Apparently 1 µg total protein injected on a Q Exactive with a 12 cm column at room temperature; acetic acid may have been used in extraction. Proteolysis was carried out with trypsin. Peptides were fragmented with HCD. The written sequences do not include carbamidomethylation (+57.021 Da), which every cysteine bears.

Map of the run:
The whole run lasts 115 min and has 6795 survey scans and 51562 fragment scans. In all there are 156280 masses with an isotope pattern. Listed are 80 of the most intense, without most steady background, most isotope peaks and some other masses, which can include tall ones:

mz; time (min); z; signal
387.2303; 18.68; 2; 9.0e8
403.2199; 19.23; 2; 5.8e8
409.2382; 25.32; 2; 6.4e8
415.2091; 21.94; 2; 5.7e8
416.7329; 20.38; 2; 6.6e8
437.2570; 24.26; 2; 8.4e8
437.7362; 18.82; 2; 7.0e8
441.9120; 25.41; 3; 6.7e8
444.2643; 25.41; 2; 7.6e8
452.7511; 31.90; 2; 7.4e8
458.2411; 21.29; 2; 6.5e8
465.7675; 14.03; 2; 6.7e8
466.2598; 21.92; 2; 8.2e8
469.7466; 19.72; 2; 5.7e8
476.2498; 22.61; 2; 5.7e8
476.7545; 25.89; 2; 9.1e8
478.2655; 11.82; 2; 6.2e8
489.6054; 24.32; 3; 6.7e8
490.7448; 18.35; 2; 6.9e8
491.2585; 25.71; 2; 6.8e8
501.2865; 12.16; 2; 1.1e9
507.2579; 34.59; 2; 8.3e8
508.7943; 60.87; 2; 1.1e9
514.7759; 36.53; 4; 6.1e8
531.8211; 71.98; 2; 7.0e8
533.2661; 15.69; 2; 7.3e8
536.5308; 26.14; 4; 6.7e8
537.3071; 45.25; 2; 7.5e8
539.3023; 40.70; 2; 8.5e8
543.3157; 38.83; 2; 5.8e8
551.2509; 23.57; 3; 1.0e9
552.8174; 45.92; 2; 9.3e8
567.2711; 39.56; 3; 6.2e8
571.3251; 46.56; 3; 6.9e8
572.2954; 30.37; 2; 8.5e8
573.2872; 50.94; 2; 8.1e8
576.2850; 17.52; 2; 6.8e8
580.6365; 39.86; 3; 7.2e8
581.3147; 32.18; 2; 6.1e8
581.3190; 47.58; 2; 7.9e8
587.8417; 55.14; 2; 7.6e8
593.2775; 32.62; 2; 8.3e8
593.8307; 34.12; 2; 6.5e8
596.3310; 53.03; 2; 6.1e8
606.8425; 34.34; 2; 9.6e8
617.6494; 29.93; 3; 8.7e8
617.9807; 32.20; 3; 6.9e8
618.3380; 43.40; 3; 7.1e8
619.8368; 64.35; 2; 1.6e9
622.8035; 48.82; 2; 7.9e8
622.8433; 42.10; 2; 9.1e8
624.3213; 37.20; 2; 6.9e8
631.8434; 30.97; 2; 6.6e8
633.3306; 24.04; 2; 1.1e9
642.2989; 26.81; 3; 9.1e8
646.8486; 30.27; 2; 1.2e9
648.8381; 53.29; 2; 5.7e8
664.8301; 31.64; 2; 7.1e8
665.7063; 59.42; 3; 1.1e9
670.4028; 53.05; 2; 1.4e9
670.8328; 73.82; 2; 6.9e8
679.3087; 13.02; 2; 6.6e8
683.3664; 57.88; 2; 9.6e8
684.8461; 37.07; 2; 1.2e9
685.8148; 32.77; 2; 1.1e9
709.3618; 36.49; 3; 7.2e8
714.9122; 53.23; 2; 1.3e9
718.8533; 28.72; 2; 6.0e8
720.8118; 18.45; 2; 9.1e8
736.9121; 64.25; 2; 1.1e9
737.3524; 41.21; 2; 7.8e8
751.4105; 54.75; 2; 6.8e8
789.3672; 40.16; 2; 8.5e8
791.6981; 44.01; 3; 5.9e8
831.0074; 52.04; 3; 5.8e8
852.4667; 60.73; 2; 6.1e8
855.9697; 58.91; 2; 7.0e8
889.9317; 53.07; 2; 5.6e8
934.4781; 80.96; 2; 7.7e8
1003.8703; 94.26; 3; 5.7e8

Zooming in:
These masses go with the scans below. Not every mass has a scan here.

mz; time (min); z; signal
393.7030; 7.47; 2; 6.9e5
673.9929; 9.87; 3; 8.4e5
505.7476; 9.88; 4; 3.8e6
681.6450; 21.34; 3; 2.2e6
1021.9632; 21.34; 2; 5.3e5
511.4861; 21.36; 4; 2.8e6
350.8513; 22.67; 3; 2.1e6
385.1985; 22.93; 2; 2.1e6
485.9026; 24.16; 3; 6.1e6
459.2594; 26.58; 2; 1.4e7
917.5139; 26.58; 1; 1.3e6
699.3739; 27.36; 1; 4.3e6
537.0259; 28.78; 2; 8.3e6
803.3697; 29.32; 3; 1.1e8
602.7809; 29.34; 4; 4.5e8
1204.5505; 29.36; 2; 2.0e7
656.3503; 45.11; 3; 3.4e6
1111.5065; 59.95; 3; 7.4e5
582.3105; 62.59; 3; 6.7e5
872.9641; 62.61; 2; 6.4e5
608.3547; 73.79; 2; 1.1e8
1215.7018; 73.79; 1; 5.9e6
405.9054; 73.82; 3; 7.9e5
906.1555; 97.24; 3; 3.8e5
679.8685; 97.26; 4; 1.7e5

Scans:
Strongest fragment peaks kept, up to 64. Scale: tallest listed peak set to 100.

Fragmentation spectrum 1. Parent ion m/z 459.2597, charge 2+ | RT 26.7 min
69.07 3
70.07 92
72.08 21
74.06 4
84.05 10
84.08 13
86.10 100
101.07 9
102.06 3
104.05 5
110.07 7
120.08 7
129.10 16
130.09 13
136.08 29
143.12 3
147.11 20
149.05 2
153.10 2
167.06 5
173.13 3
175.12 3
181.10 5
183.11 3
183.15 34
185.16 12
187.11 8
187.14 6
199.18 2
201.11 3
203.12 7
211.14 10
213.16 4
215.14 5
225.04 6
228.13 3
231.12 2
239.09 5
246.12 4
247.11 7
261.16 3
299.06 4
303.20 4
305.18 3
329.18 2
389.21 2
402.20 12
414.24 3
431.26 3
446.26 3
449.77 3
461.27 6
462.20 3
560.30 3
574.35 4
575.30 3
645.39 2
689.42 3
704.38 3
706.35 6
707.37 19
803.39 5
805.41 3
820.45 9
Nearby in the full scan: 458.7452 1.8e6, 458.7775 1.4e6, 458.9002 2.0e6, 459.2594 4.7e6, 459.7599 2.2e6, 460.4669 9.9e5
What it could be: {"PLFEQGVK": 0.99}
Fragment matches: imm. L/I = 86.10, imm. P = 70.07, a2 = 183.15, imm. V = 72.08, y1 = 147.11, y6 = 707.37, y1-H2O = 129.10, y1-NH3 = 130.09, imm. K-NH3 = 84.08, b2 = 211.14, imm. E-H2O = 84.05, imm. Q = 101.07, y7 = 820.45, imm. F = 120.08, y3 = 303.20, y4 = 431.26, y4-NH3 = 414.24, imm. E = 102.06, int. LF = 261.16, y5 = 560.30, int. FEQG = 462.20

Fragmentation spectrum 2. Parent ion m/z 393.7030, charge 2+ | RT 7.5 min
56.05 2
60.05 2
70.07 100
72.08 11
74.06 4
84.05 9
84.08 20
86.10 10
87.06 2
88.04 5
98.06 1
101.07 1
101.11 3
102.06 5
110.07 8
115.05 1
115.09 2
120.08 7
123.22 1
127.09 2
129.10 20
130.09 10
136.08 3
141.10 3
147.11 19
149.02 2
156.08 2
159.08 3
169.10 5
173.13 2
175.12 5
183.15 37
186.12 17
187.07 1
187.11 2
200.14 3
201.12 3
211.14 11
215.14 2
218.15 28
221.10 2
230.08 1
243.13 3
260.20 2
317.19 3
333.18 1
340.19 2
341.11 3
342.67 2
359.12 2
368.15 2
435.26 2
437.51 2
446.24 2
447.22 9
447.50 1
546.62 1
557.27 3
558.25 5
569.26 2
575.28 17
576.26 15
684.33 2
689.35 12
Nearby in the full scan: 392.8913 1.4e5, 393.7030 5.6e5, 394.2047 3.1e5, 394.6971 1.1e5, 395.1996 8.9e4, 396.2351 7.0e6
What it could be: {"PLEGGDAK": 0.99}
Fragment matches: imm. P = 70.07, a2 = 183.15, y2 = 218.15, imm. K-NH3 = 84.08, y1-H2O = 129.10, y1 = 147.11, y6 = 576.26, y7 = 689.35, b2 = 211.14, imm. L/I = 86.10, y1-NH3 = 130.09, y5 = 447.22, imm. E-H2O = 84.05, y6-H2O = 558.25, imm. D = 88.04, imm. E = 102.06, int. LE = 243.13, y2-H2O = 200.14, imm. K = 101.11, int. EG-CO = 159.08, y2-NH3 = 201.12, int. EGGD = 359.12, b6 = 569.26, int. GG-CO = 87.06, int. LE-CO = 215.14, b3 = 340.19, int. EG = 187.07, int. GGD = 230.08, y3 = 333.18, int. GG = 115.05

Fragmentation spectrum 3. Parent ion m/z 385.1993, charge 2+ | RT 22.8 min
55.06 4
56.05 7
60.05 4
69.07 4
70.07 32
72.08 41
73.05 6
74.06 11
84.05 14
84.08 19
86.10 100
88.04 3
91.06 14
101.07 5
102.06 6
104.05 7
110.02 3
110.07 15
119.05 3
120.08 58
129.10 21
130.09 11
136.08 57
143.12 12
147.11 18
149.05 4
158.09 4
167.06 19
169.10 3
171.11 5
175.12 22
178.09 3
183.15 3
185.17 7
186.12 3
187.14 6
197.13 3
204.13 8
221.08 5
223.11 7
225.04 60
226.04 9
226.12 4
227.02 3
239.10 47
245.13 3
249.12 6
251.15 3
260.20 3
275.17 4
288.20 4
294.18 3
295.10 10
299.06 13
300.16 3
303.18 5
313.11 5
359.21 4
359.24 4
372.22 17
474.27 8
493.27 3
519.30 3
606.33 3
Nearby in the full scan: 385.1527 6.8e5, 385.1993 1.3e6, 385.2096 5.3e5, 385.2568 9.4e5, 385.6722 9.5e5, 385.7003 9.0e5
What it could be: {"YSFPAGK": 0.99}
Fragment matches: imm. F = 120.08, imm. Y = 136.08, imm. P = 70.07, y1-H2O = 129.10, imm. K-NH3 = 84.08, y1 = 147.11, y4 = 372.22, y1-NH3 = 130.09, y2 = 204.13, a2 = 223.11, y3 = 275.17, int. PAG = 226.12, imm. S = 60.05, y6 = 606.33, y5 = 519.30, y2-H2O = 186.12

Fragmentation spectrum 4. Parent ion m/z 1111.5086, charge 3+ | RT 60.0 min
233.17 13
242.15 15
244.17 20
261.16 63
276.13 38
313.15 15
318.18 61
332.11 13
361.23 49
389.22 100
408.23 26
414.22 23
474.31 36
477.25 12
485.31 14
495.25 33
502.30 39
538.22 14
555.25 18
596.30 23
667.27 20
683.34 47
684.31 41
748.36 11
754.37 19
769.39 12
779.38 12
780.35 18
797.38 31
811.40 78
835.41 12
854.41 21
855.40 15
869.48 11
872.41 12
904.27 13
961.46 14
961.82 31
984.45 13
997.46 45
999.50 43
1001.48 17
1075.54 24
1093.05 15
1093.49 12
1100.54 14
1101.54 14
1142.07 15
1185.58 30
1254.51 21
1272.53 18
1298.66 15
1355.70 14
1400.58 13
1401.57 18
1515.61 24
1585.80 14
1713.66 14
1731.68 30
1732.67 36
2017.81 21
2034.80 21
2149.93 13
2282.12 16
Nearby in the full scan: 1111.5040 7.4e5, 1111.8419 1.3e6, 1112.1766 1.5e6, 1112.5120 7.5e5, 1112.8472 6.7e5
What it could be: {"IFGAIPQSNQEIGFVSEDECNGEGASTSFNK": 0.99}
Fragment matches: b4 = 389.22, y8 = 811.40, b2 = 261.16, b3 = 318.18, a4 = 361.23, y6 = 683.34, y10 = 997.46, b5 = 502.30, int. FGA = 276.13, a5 = 474.31, y16 isotope = 1732.67, y4 = 495.25, y16 = 1731.68, b11 = 1185.58, y3 = 408.23, y14 = 1515.61, y5 = 596.30, y12-NH3 = 1254.51, y19-NH3 = 2017.81, y7 = 754.37, int. PQSNQ = 555.25, y13 isotope = 1401.57, int. PQS = 313.15, int. GAI = 242.15, b12 = 1298.66, y16-H2O = 1713.66, b13 = 1355.70, y13 = 1400.58, int. SED = 332.11, a2 = 233.17, y4-H2O = 477.25, y11-H2O = 1093.49

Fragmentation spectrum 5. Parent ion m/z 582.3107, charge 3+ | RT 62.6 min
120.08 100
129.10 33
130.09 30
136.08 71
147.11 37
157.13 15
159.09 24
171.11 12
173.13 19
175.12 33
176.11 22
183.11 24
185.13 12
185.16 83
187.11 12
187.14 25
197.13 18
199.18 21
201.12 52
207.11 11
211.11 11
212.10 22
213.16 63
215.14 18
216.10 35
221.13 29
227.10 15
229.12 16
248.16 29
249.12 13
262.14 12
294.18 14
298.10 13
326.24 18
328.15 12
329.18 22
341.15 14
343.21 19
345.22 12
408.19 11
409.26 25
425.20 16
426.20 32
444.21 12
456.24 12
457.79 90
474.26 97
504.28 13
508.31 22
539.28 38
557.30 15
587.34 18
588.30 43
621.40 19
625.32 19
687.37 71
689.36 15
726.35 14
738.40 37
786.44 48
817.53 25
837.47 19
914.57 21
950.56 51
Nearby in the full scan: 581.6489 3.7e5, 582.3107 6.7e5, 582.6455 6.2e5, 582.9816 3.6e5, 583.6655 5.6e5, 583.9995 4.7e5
What it could be: {"EVSQLIASMVVNPETK": 0.99}
Fragment matches: y4 = 474.26, y6 = 687.37, a2 = 201.12, y7 = 786.44, y5 = 588.30, b5-H2O = 539.28, y1 = 147.11, y1-H2O = 129.10, b4-H2O = 426.20, y1-NH3 = 130.09, y2 = 248.16, int. SQL = 329.18, b2 = 229.12, b5 = 557.30, int. NPE = 341.15, y4-H2O = 456.24, b4 = 444.21, b2-H2O = 211.11
Likely co-fragmented peptide: IVLVLSLYDK [z=2] - b2 = 213.16, y2 = 262.14, b3 = 326.24, y3 = 425.20, y5 = 625.32, y6 = 738.40, y7 = 837.47, y8 = 950.56

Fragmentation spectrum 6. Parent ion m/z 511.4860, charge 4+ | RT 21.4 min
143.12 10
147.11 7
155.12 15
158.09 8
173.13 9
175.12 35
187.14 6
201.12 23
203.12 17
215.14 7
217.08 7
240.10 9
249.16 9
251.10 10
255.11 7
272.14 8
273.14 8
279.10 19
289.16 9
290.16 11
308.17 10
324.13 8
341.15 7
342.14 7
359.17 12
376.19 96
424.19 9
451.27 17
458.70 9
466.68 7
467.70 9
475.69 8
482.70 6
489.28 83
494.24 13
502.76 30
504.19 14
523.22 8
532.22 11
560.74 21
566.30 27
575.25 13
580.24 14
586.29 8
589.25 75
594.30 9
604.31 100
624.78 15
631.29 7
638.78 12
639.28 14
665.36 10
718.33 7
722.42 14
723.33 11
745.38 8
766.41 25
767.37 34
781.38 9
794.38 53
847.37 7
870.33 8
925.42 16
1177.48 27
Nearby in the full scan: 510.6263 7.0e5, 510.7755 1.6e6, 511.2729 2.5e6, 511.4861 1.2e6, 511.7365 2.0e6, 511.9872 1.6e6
What it could be: {"GIHGEHSESEGGVYDISNR": 0.99}
Fragment matches: y5 = 604.31, y3 = 376.19, y4 = 489.28, b12++ = 589.25, y1 = 175.12, y6 = 767.37, b12 = 1177.48, int. IS = 201.12, b11++ = 560.74, int. YD = 279.10, b12-H2O++ = 580.24, b13++ isotope = 639.28, b5 = 494.24, y3-NH3 = 359.17, b13++ = 638.78, b3-H2O = 290.16, b10++ = 532.22, int. YD-CO = 251.10, a2 = 143.12, b3 = 308.17, int. IS-CO = 173.13, b9++ = 467.70, y2 = 289.16, b8++ = 424.19, b9-H2O++ = 458.70, b10-H2O++ = 523.22, y2-NH3 = 272.14, y1-NH3 = 158.09, int. HGE = 324.13, y5-H2O = 586.29, b8 = 847.37, b6 = 631.29, int. SE = 217.08, b7 = 718.33

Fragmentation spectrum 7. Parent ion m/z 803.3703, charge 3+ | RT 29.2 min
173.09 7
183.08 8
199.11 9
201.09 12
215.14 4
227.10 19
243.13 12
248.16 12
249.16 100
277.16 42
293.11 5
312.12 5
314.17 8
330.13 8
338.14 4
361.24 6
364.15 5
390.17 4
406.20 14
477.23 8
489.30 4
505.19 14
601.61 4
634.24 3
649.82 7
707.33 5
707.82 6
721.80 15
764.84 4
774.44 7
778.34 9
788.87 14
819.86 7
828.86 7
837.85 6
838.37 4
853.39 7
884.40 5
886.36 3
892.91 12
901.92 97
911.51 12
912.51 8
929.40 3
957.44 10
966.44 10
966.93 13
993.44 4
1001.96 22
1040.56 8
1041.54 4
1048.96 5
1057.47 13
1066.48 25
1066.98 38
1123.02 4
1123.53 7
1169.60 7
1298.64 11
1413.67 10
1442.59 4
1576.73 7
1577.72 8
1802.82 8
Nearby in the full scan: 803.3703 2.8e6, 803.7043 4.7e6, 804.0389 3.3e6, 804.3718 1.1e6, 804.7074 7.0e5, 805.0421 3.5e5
What it could be: {"YLEAEPEYDEEEHREQITK": 0.99}
Fragment matches: a2 = 249.16, y14++ = 901.92, b2 = 277.16, y17++ isotope = 1066.98, y17++ = 1066.48, y16++ = 1001.96, int. EP = 227.10, y12++ = 788.87, b3 = 406.20, int. PEYD = 505.19, y15++ isotope = 966.93, y17-H2O++ = 1057.47, y7 = 911.51, int. LE = 243.13, int. EA = 201.09, y14-H2O++ = 892.91, y2 = 248.16, y10 = 1298.64, y15++ = 966.44, y15-H2O++ = 957.44, y11 = 1413.67, int. EP-CO = 199.11, b4 = 477.23, int. LEA = 314.17, y14 = 1802.82, int. EA-H2O = 183.08, int. EAE = 330.13, y8 = 1040.56, y6 = 774.44, y13++ = 853.39, y9 = 1169.60, int. EA-CO = 173.09, y10++ = 649.82, y12 = 1576.73, y18++ isotope = 1123.53, y3 = 361.24, y11++ = 707.33, int. EY = 293.11, int. EAE-H2O = 312.12, int. IT = 215.14, int. PEY = 390.17, y16-NH3++ = 993.44, y18++ = 1123.02, y4 = 489.30, int. PEYDE = 634.24

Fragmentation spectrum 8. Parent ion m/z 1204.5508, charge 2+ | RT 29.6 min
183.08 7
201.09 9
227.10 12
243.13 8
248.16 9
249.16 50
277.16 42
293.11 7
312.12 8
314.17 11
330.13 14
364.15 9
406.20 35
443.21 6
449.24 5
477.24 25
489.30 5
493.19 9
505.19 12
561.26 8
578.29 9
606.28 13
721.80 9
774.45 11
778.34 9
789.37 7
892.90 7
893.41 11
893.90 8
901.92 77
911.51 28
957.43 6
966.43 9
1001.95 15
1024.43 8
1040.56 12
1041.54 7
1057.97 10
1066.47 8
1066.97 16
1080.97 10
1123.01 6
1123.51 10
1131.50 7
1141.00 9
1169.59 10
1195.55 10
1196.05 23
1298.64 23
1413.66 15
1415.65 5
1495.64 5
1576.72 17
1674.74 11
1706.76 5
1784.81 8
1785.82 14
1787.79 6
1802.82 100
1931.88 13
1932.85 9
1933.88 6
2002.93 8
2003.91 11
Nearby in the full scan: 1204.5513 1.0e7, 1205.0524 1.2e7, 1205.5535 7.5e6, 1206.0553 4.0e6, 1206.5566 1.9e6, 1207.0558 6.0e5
The same neutral mass as scan 7, at another charge and at about the same time. Recurring here: scan 7's y11, y12, y14, y14++, y15++, y16++, y17++ and y18++.
What it could be: {"YLEAEPEYDEEEHREQITK": 0.99}
Fragment matches: y14 = 1802.82, y14++ = 901.92, a2 = 249.16, b2 = 277.16, b3 = 406.20, y7 = 911.51, b4 = 477.24, y10 = 1298.64, prec-NH3++ = 1196.05, y12 = 1576.72, y17++ isotope = 1066.97, y16++ = 1001.95, y11 = 1413.66, y14-NH3 = 1785.82, int. EAE = 330.13, y15 = 1931.88, b5 = 606.28, int. PEYD = 505.19, y8 = 1040.56, int. EP = 227.10, y6 = 774.45, y14-NH3++ = 893.41, int. LEA = 314.17, b17++ = 1080.97, prec-H2O++ = 1195.55, y17-NH3++ = 1057.97, y9 = 1169.59, y18++ isotope = 1123.51, y2 = 248.16, y15++ = 966.43, int. EA = 201.09, a5 = 578.29, int. LE = 243.13, int. EAE-H2O = 312.12, y17++ = 1066.47, y14-H2O = 1784.81, b16++ = 1024.43, b18++ = 1131.50, int. EY = 293.11, y14-H2O++ = 892.90, int. EA-H2O = 183.08, int. LEAE = 443.21, y18++ = 1123.01, y15-H2O++ = 957.43, a4 = 449.24, y4 = 489.30

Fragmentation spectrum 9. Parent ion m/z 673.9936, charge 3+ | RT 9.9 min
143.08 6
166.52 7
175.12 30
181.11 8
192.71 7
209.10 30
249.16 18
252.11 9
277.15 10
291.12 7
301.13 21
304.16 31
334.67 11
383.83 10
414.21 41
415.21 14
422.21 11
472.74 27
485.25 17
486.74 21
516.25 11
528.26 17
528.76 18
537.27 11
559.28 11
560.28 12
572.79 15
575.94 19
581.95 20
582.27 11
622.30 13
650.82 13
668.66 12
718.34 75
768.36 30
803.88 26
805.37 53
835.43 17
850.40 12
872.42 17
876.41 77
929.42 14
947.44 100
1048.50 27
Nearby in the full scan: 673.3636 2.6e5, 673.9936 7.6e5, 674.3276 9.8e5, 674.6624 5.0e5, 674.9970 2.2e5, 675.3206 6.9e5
What it could be: {"IYHAHVNHTAASPSTEER": 0.99}
Fragment matches: y9 = 947.44, y8 = 876.41, y6 = 718.34, y7 = 805.37, b3 = 414.21, y2 = 304.16, y14++ = 768.36, int. HA = 209.10, y1 = 175.12, y10 = 1048.50, y15++ = 803.88, int. YH = 301.13, b8++ = 486.74, y16+++ = 581.95, a2 = 249.16, b9-NH3++ = 528.76, b7 = 835.43, b4 = 485.25, b9-H2O++ = 528.26, y16++ = 872.42, b10++ = 572.79, y9-H2O = 929.42, b5 = 622.30, b16-NH3++ = 850.40, int. AHVN = 422.21, y4-H2O = 516.25, b9++ = 537.27, b2 = 277.15, int. NH = 252.11, int. HA-CO = 181.11, int. AA = 143.08

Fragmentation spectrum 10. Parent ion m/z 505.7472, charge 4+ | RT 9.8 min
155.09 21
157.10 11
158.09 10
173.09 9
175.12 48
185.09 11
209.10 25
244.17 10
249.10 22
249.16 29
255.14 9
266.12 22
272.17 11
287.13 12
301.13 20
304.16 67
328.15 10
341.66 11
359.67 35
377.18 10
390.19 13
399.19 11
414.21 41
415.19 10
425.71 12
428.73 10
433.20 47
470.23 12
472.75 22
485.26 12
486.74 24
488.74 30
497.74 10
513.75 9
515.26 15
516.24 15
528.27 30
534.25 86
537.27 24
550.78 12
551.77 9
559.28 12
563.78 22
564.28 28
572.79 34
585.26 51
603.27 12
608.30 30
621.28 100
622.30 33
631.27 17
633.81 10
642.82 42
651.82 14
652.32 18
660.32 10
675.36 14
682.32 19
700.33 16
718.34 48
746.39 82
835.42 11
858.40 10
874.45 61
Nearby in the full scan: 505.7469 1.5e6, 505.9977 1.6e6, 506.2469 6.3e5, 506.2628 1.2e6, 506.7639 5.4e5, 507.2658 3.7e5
The same neutral mass as scan 9, at another charge and at about the same time. The peaks in common include scan 9's b4, b7, b8++, b9++, b10++, y1, y2 and y6.
What it could be: {"IYHAHVNHTAASPSTEER": 0.99}
Fragment matches: y5 = 621.28, y4 = 534.25, y2 = 304.16, y1 = 175.12, y6 = 718.34, y3 = 433.20, b12-H2O++ = 642.82, b3 = 414.21, y6++ = 359.67, b10++ = 572.79, b9-H2O++ = 528.27, b11++ = 608.30, a2 = 249.16, b10-H2O++ isotope = 564.28, int. HA = 209.10, b8++ = 486.74, b9++ = 537.27, b10-H2O++ = 563.78, int. YH = 301.13, b12++ isotope = 652.32, y6-H2O = 700.33, y4-H2O = 516.24, b12++ = 651.82, b4 = 485.26, y2-NH3 = 287.13, y5-H2O = 603.27, int. SP = 185.09, b7 = 835.42, int. SP-CO = 157.10, y3-H2O = 415.19, y1-NH3 = 158.09, y8-H2O = 858.40, int. TA = 173.09

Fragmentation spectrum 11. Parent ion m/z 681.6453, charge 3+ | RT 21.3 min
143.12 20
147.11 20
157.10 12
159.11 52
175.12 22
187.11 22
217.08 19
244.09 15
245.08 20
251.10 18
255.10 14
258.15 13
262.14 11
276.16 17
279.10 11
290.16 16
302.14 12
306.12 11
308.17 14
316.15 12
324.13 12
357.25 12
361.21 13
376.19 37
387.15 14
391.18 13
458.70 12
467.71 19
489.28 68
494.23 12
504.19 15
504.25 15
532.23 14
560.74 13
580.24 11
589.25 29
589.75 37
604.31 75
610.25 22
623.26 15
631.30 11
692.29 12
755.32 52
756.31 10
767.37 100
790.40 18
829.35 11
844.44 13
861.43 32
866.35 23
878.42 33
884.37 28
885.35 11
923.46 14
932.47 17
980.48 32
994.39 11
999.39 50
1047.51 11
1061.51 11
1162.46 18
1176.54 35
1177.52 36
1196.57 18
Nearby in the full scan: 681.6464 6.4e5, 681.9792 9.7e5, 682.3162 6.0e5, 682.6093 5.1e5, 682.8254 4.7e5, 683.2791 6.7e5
The same neutral mass as scan 6, in a different charge state and at about the same time. The peaks in common include scan 6's b10++, b11++, b12++, y1, y3, y4, y5 and y6.
What it could be: {"GIHGEHSESEGGVYDISNR": 0.99}
Fragment matches: y6 = 767.37, y5 = 604.31, y4 = 489.28, b12++ isotope = 589.75, y3 = 376.19, y9 = 980.48, b12++ = 589.25, y1 = 175.12, a2 = 143.12, b9++ = 467.71, y11 = 1196.57, b3-H2O = 290.16, int. EGG = 244.09, b10++ = 532.23, b3 = 308.17, y8 = 923.46, b11++ = 560.74, b9-H2O++ = 458.70, int. HGE = 324.13, b6++ = 316.15, b12-H2O++ = 580.24, int. HGE-H2O = 306.12, b8-H2O = 829.35, b6 = 631.30
Likely co-fragmented peptide: KSDYESSSDYESNYDEK [z=3] - y1 = 147.11, y2 = 276.16, y3 = 391.18, b4 = 494.23, y6 = 755.32, b8 = 884.37, b9 = 999.39, b10 = 1162.46

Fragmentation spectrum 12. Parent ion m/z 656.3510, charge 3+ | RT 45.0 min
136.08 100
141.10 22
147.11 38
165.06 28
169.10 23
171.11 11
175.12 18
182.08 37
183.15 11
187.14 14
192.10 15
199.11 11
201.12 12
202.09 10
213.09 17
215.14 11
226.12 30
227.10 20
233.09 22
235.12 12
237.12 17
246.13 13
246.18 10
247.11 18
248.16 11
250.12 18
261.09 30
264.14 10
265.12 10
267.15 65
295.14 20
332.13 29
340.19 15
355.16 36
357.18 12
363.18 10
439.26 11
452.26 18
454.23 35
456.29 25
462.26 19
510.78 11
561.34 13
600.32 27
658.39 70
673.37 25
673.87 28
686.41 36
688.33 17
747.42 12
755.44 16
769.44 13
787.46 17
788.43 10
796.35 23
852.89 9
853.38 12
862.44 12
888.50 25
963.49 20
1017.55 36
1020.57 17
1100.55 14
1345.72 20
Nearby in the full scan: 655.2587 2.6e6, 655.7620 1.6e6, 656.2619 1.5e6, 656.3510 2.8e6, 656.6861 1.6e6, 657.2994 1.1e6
What it could be: {"PAPQEVPDLPHQPPAFVK": 0.90}
Fragment matches: y6 = 658.39, y1 = 147.11, int. PQE = 355.16, int. PQEV = 454.23, y12++ isotope = 673.87, y16+++ = 600.32, y12++ = 673.37, b2 = 169.10, a2 = 141.10, y12 = 1345.72, y8++ = 462.26, y9 = 1020.57, y5 = 561.34, int. QEV = 357.18, y9++ = 510.78, int. PHQ = 363.18, y2 = 246.18

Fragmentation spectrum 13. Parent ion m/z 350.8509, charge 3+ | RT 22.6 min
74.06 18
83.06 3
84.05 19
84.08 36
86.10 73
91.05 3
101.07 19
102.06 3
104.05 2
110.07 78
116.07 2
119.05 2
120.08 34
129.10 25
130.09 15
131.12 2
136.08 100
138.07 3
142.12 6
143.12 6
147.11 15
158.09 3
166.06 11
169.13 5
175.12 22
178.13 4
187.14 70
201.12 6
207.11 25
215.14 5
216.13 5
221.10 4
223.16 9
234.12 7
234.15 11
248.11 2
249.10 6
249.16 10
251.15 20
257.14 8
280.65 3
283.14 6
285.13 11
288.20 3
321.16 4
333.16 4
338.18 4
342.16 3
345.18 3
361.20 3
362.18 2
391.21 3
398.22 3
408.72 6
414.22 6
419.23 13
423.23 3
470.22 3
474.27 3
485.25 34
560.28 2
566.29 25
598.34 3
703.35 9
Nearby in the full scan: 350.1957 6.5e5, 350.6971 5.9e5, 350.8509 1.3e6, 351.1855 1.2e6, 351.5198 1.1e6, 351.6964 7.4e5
What it could be: {"AYLHFGQSK": 0.99}
Fragment matches: imm. Y = 136.08, imm. H = 110.07, imm. L/I = 86.10, imm. K-NH3 = 84.08, b4 = 485.25, imm. F = 120.08, y1-H2O = 129.10, y5 = 566.29, a2 = 207.11, int. LH = 251.15, imm. Q-NH3 = 84.05, imm. Q = 101.07, y1++ = 74.06, y1-NH3 = 130.09, y1 = 147.11, y4 = 419.23, y2 = 234.15, int. HF = 285.13, y6 = 703.35, int. LH-CO = 223.16, int. HF-CO = 257.14, b4-H2O++ = 234.12, y7++ = 408.72, y2-H2O = 216.13, int. FGQ = 333.16, int. HFGQ = 470.22, int. HFG = 342.16, b6++ = 345.18, int. LHF = 398.22

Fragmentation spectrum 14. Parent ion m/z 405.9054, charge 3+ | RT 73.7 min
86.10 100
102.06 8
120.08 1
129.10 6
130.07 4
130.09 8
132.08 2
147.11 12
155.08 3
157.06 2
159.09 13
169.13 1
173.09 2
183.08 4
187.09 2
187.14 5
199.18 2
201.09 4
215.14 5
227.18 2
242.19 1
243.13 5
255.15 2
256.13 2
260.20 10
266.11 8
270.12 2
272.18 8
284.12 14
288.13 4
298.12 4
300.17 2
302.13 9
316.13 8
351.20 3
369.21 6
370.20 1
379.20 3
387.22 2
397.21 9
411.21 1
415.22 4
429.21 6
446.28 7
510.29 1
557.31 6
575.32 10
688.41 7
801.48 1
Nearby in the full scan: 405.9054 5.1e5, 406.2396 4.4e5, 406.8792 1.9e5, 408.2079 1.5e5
What it could be: {"EATLLLEWIK": 0.99}
Fragment matches: imm. L/I = 86.10, b3-H2O = 284.12, imm. W = 159.09, y1 = 147.11, y4 = 575.32, y2 = 260.20, b3 = 302.13, b4-H2O = 397.21, int. WI-CO = 272.18, y1-NH3 = 130.09, a1 = 102.06, int. EW = 316.13, y3 = 446.28, y5 = 688.41, y4-H2O = 557.31, int. LEW = 429.21, y1-H2O = 129.10, int. TL = 215.14, int. LE = 243.13, int. TL-CO = 187.14, b2-H2O = 183.08, int. EW-H2O = 298.12, int. EW-CO = 288.13, b4 = 415.22, b2 = 201.09, a2 = 173.09, a4 = 387.22, int. LL-CO = 199.18, int. LL = 227.18, int. WI = 300.17, b5-H2O = 510.29, y2-H2O = 242.19, y6 = 801.48, int. LEW-H2O = 411.21

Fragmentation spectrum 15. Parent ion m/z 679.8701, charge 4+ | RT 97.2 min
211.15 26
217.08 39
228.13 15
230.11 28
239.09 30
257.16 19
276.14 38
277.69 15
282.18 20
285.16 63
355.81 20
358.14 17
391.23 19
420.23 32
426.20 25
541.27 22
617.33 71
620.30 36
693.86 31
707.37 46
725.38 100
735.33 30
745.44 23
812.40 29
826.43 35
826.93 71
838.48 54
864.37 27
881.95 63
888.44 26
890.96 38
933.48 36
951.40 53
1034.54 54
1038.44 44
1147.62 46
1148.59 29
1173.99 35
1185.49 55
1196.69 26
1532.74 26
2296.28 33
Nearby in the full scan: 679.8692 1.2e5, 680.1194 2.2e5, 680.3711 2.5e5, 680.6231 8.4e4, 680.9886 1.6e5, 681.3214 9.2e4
What it could be: {"QTVDPLALVQTFQQLTGMKPEMLK": 0.90}
Fragment matches: b7 = 725.38, y5 = 617.33, y15-NH3++ = 881.95, b8 = 838.48, y9 = 1034.54, y10 = 1147.62, b7-H2O = 707.37, int. FQ = 276.14, y8 = 933.48, y14++ = 826.43, y12-NH3++ = 693.86, b2 = 230.11, int. PL = 211.15, b4-H2O = 426.20, y6 = 745.44, b5 = 541.27, int. PLA = 282.18, y3 = 391.23, int. PEM = 358.14, int. VQ = 228.13

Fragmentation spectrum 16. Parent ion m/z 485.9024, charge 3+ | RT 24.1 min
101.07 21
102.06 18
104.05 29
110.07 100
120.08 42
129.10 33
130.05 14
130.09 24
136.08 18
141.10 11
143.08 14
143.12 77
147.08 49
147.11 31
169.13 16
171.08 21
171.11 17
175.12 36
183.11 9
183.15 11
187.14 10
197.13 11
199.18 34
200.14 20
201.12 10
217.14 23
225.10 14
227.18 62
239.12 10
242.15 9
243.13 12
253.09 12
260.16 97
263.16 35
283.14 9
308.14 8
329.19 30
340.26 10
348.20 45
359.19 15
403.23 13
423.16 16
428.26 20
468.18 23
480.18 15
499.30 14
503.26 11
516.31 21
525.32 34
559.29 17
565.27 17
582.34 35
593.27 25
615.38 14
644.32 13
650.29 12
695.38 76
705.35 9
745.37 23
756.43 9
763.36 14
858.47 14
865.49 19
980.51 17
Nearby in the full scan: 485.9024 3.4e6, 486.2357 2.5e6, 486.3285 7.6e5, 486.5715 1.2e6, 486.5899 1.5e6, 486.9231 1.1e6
What it could be: no reliable match

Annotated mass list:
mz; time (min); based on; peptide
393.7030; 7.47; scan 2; PLEGGDAK
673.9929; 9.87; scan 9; IYHAHVNHTAASPSTEER
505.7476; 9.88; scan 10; IYHAHVNHTAASPSTEER
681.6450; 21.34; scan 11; GIHGEHSESEGGVYDISNR
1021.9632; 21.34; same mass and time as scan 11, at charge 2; GIHGEHSESEGGVYDISNR
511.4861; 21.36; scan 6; GIHGEHSESEGGVYDISNR
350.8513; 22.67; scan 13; AYLHFGQSK
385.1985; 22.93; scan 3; YSFPAGK
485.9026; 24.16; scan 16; no label
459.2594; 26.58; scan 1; PLFEQGVK
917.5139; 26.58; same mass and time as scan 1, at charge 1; PLFEQGVK
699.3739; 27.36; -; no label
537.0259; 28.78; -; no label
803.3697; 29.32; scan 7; YLEAEPEYDEEEHREQITK
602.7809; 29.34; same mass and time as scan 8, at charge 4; YLEAEPEYDEEEHREQITK
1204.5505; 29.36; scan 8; YLEAEPEYDEEEHREQITK
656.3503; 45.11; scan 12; PAPQEVPDLPHQPPAFVK
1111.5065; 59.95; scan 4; IFGAIPQSNQEIGFVSEDECNGEGASTSFNK
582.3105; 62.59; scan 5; EVSQLIASMVVNPETK
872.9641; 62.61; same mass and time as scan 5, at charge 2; EVSQLIASMVVNPETK
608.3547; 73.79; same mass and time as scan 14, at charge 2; EATLLLEWIK
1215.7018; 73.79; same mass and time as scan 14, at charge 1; EATLLLEWIK
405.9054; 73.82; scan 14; EATLLLEWIK
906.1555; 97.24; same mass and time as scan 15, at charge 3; QTVDPLALVQTFQQLTGMKPEMLK
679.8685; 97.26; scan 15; QTVDPLALVQTFQQLTGMKPEMLK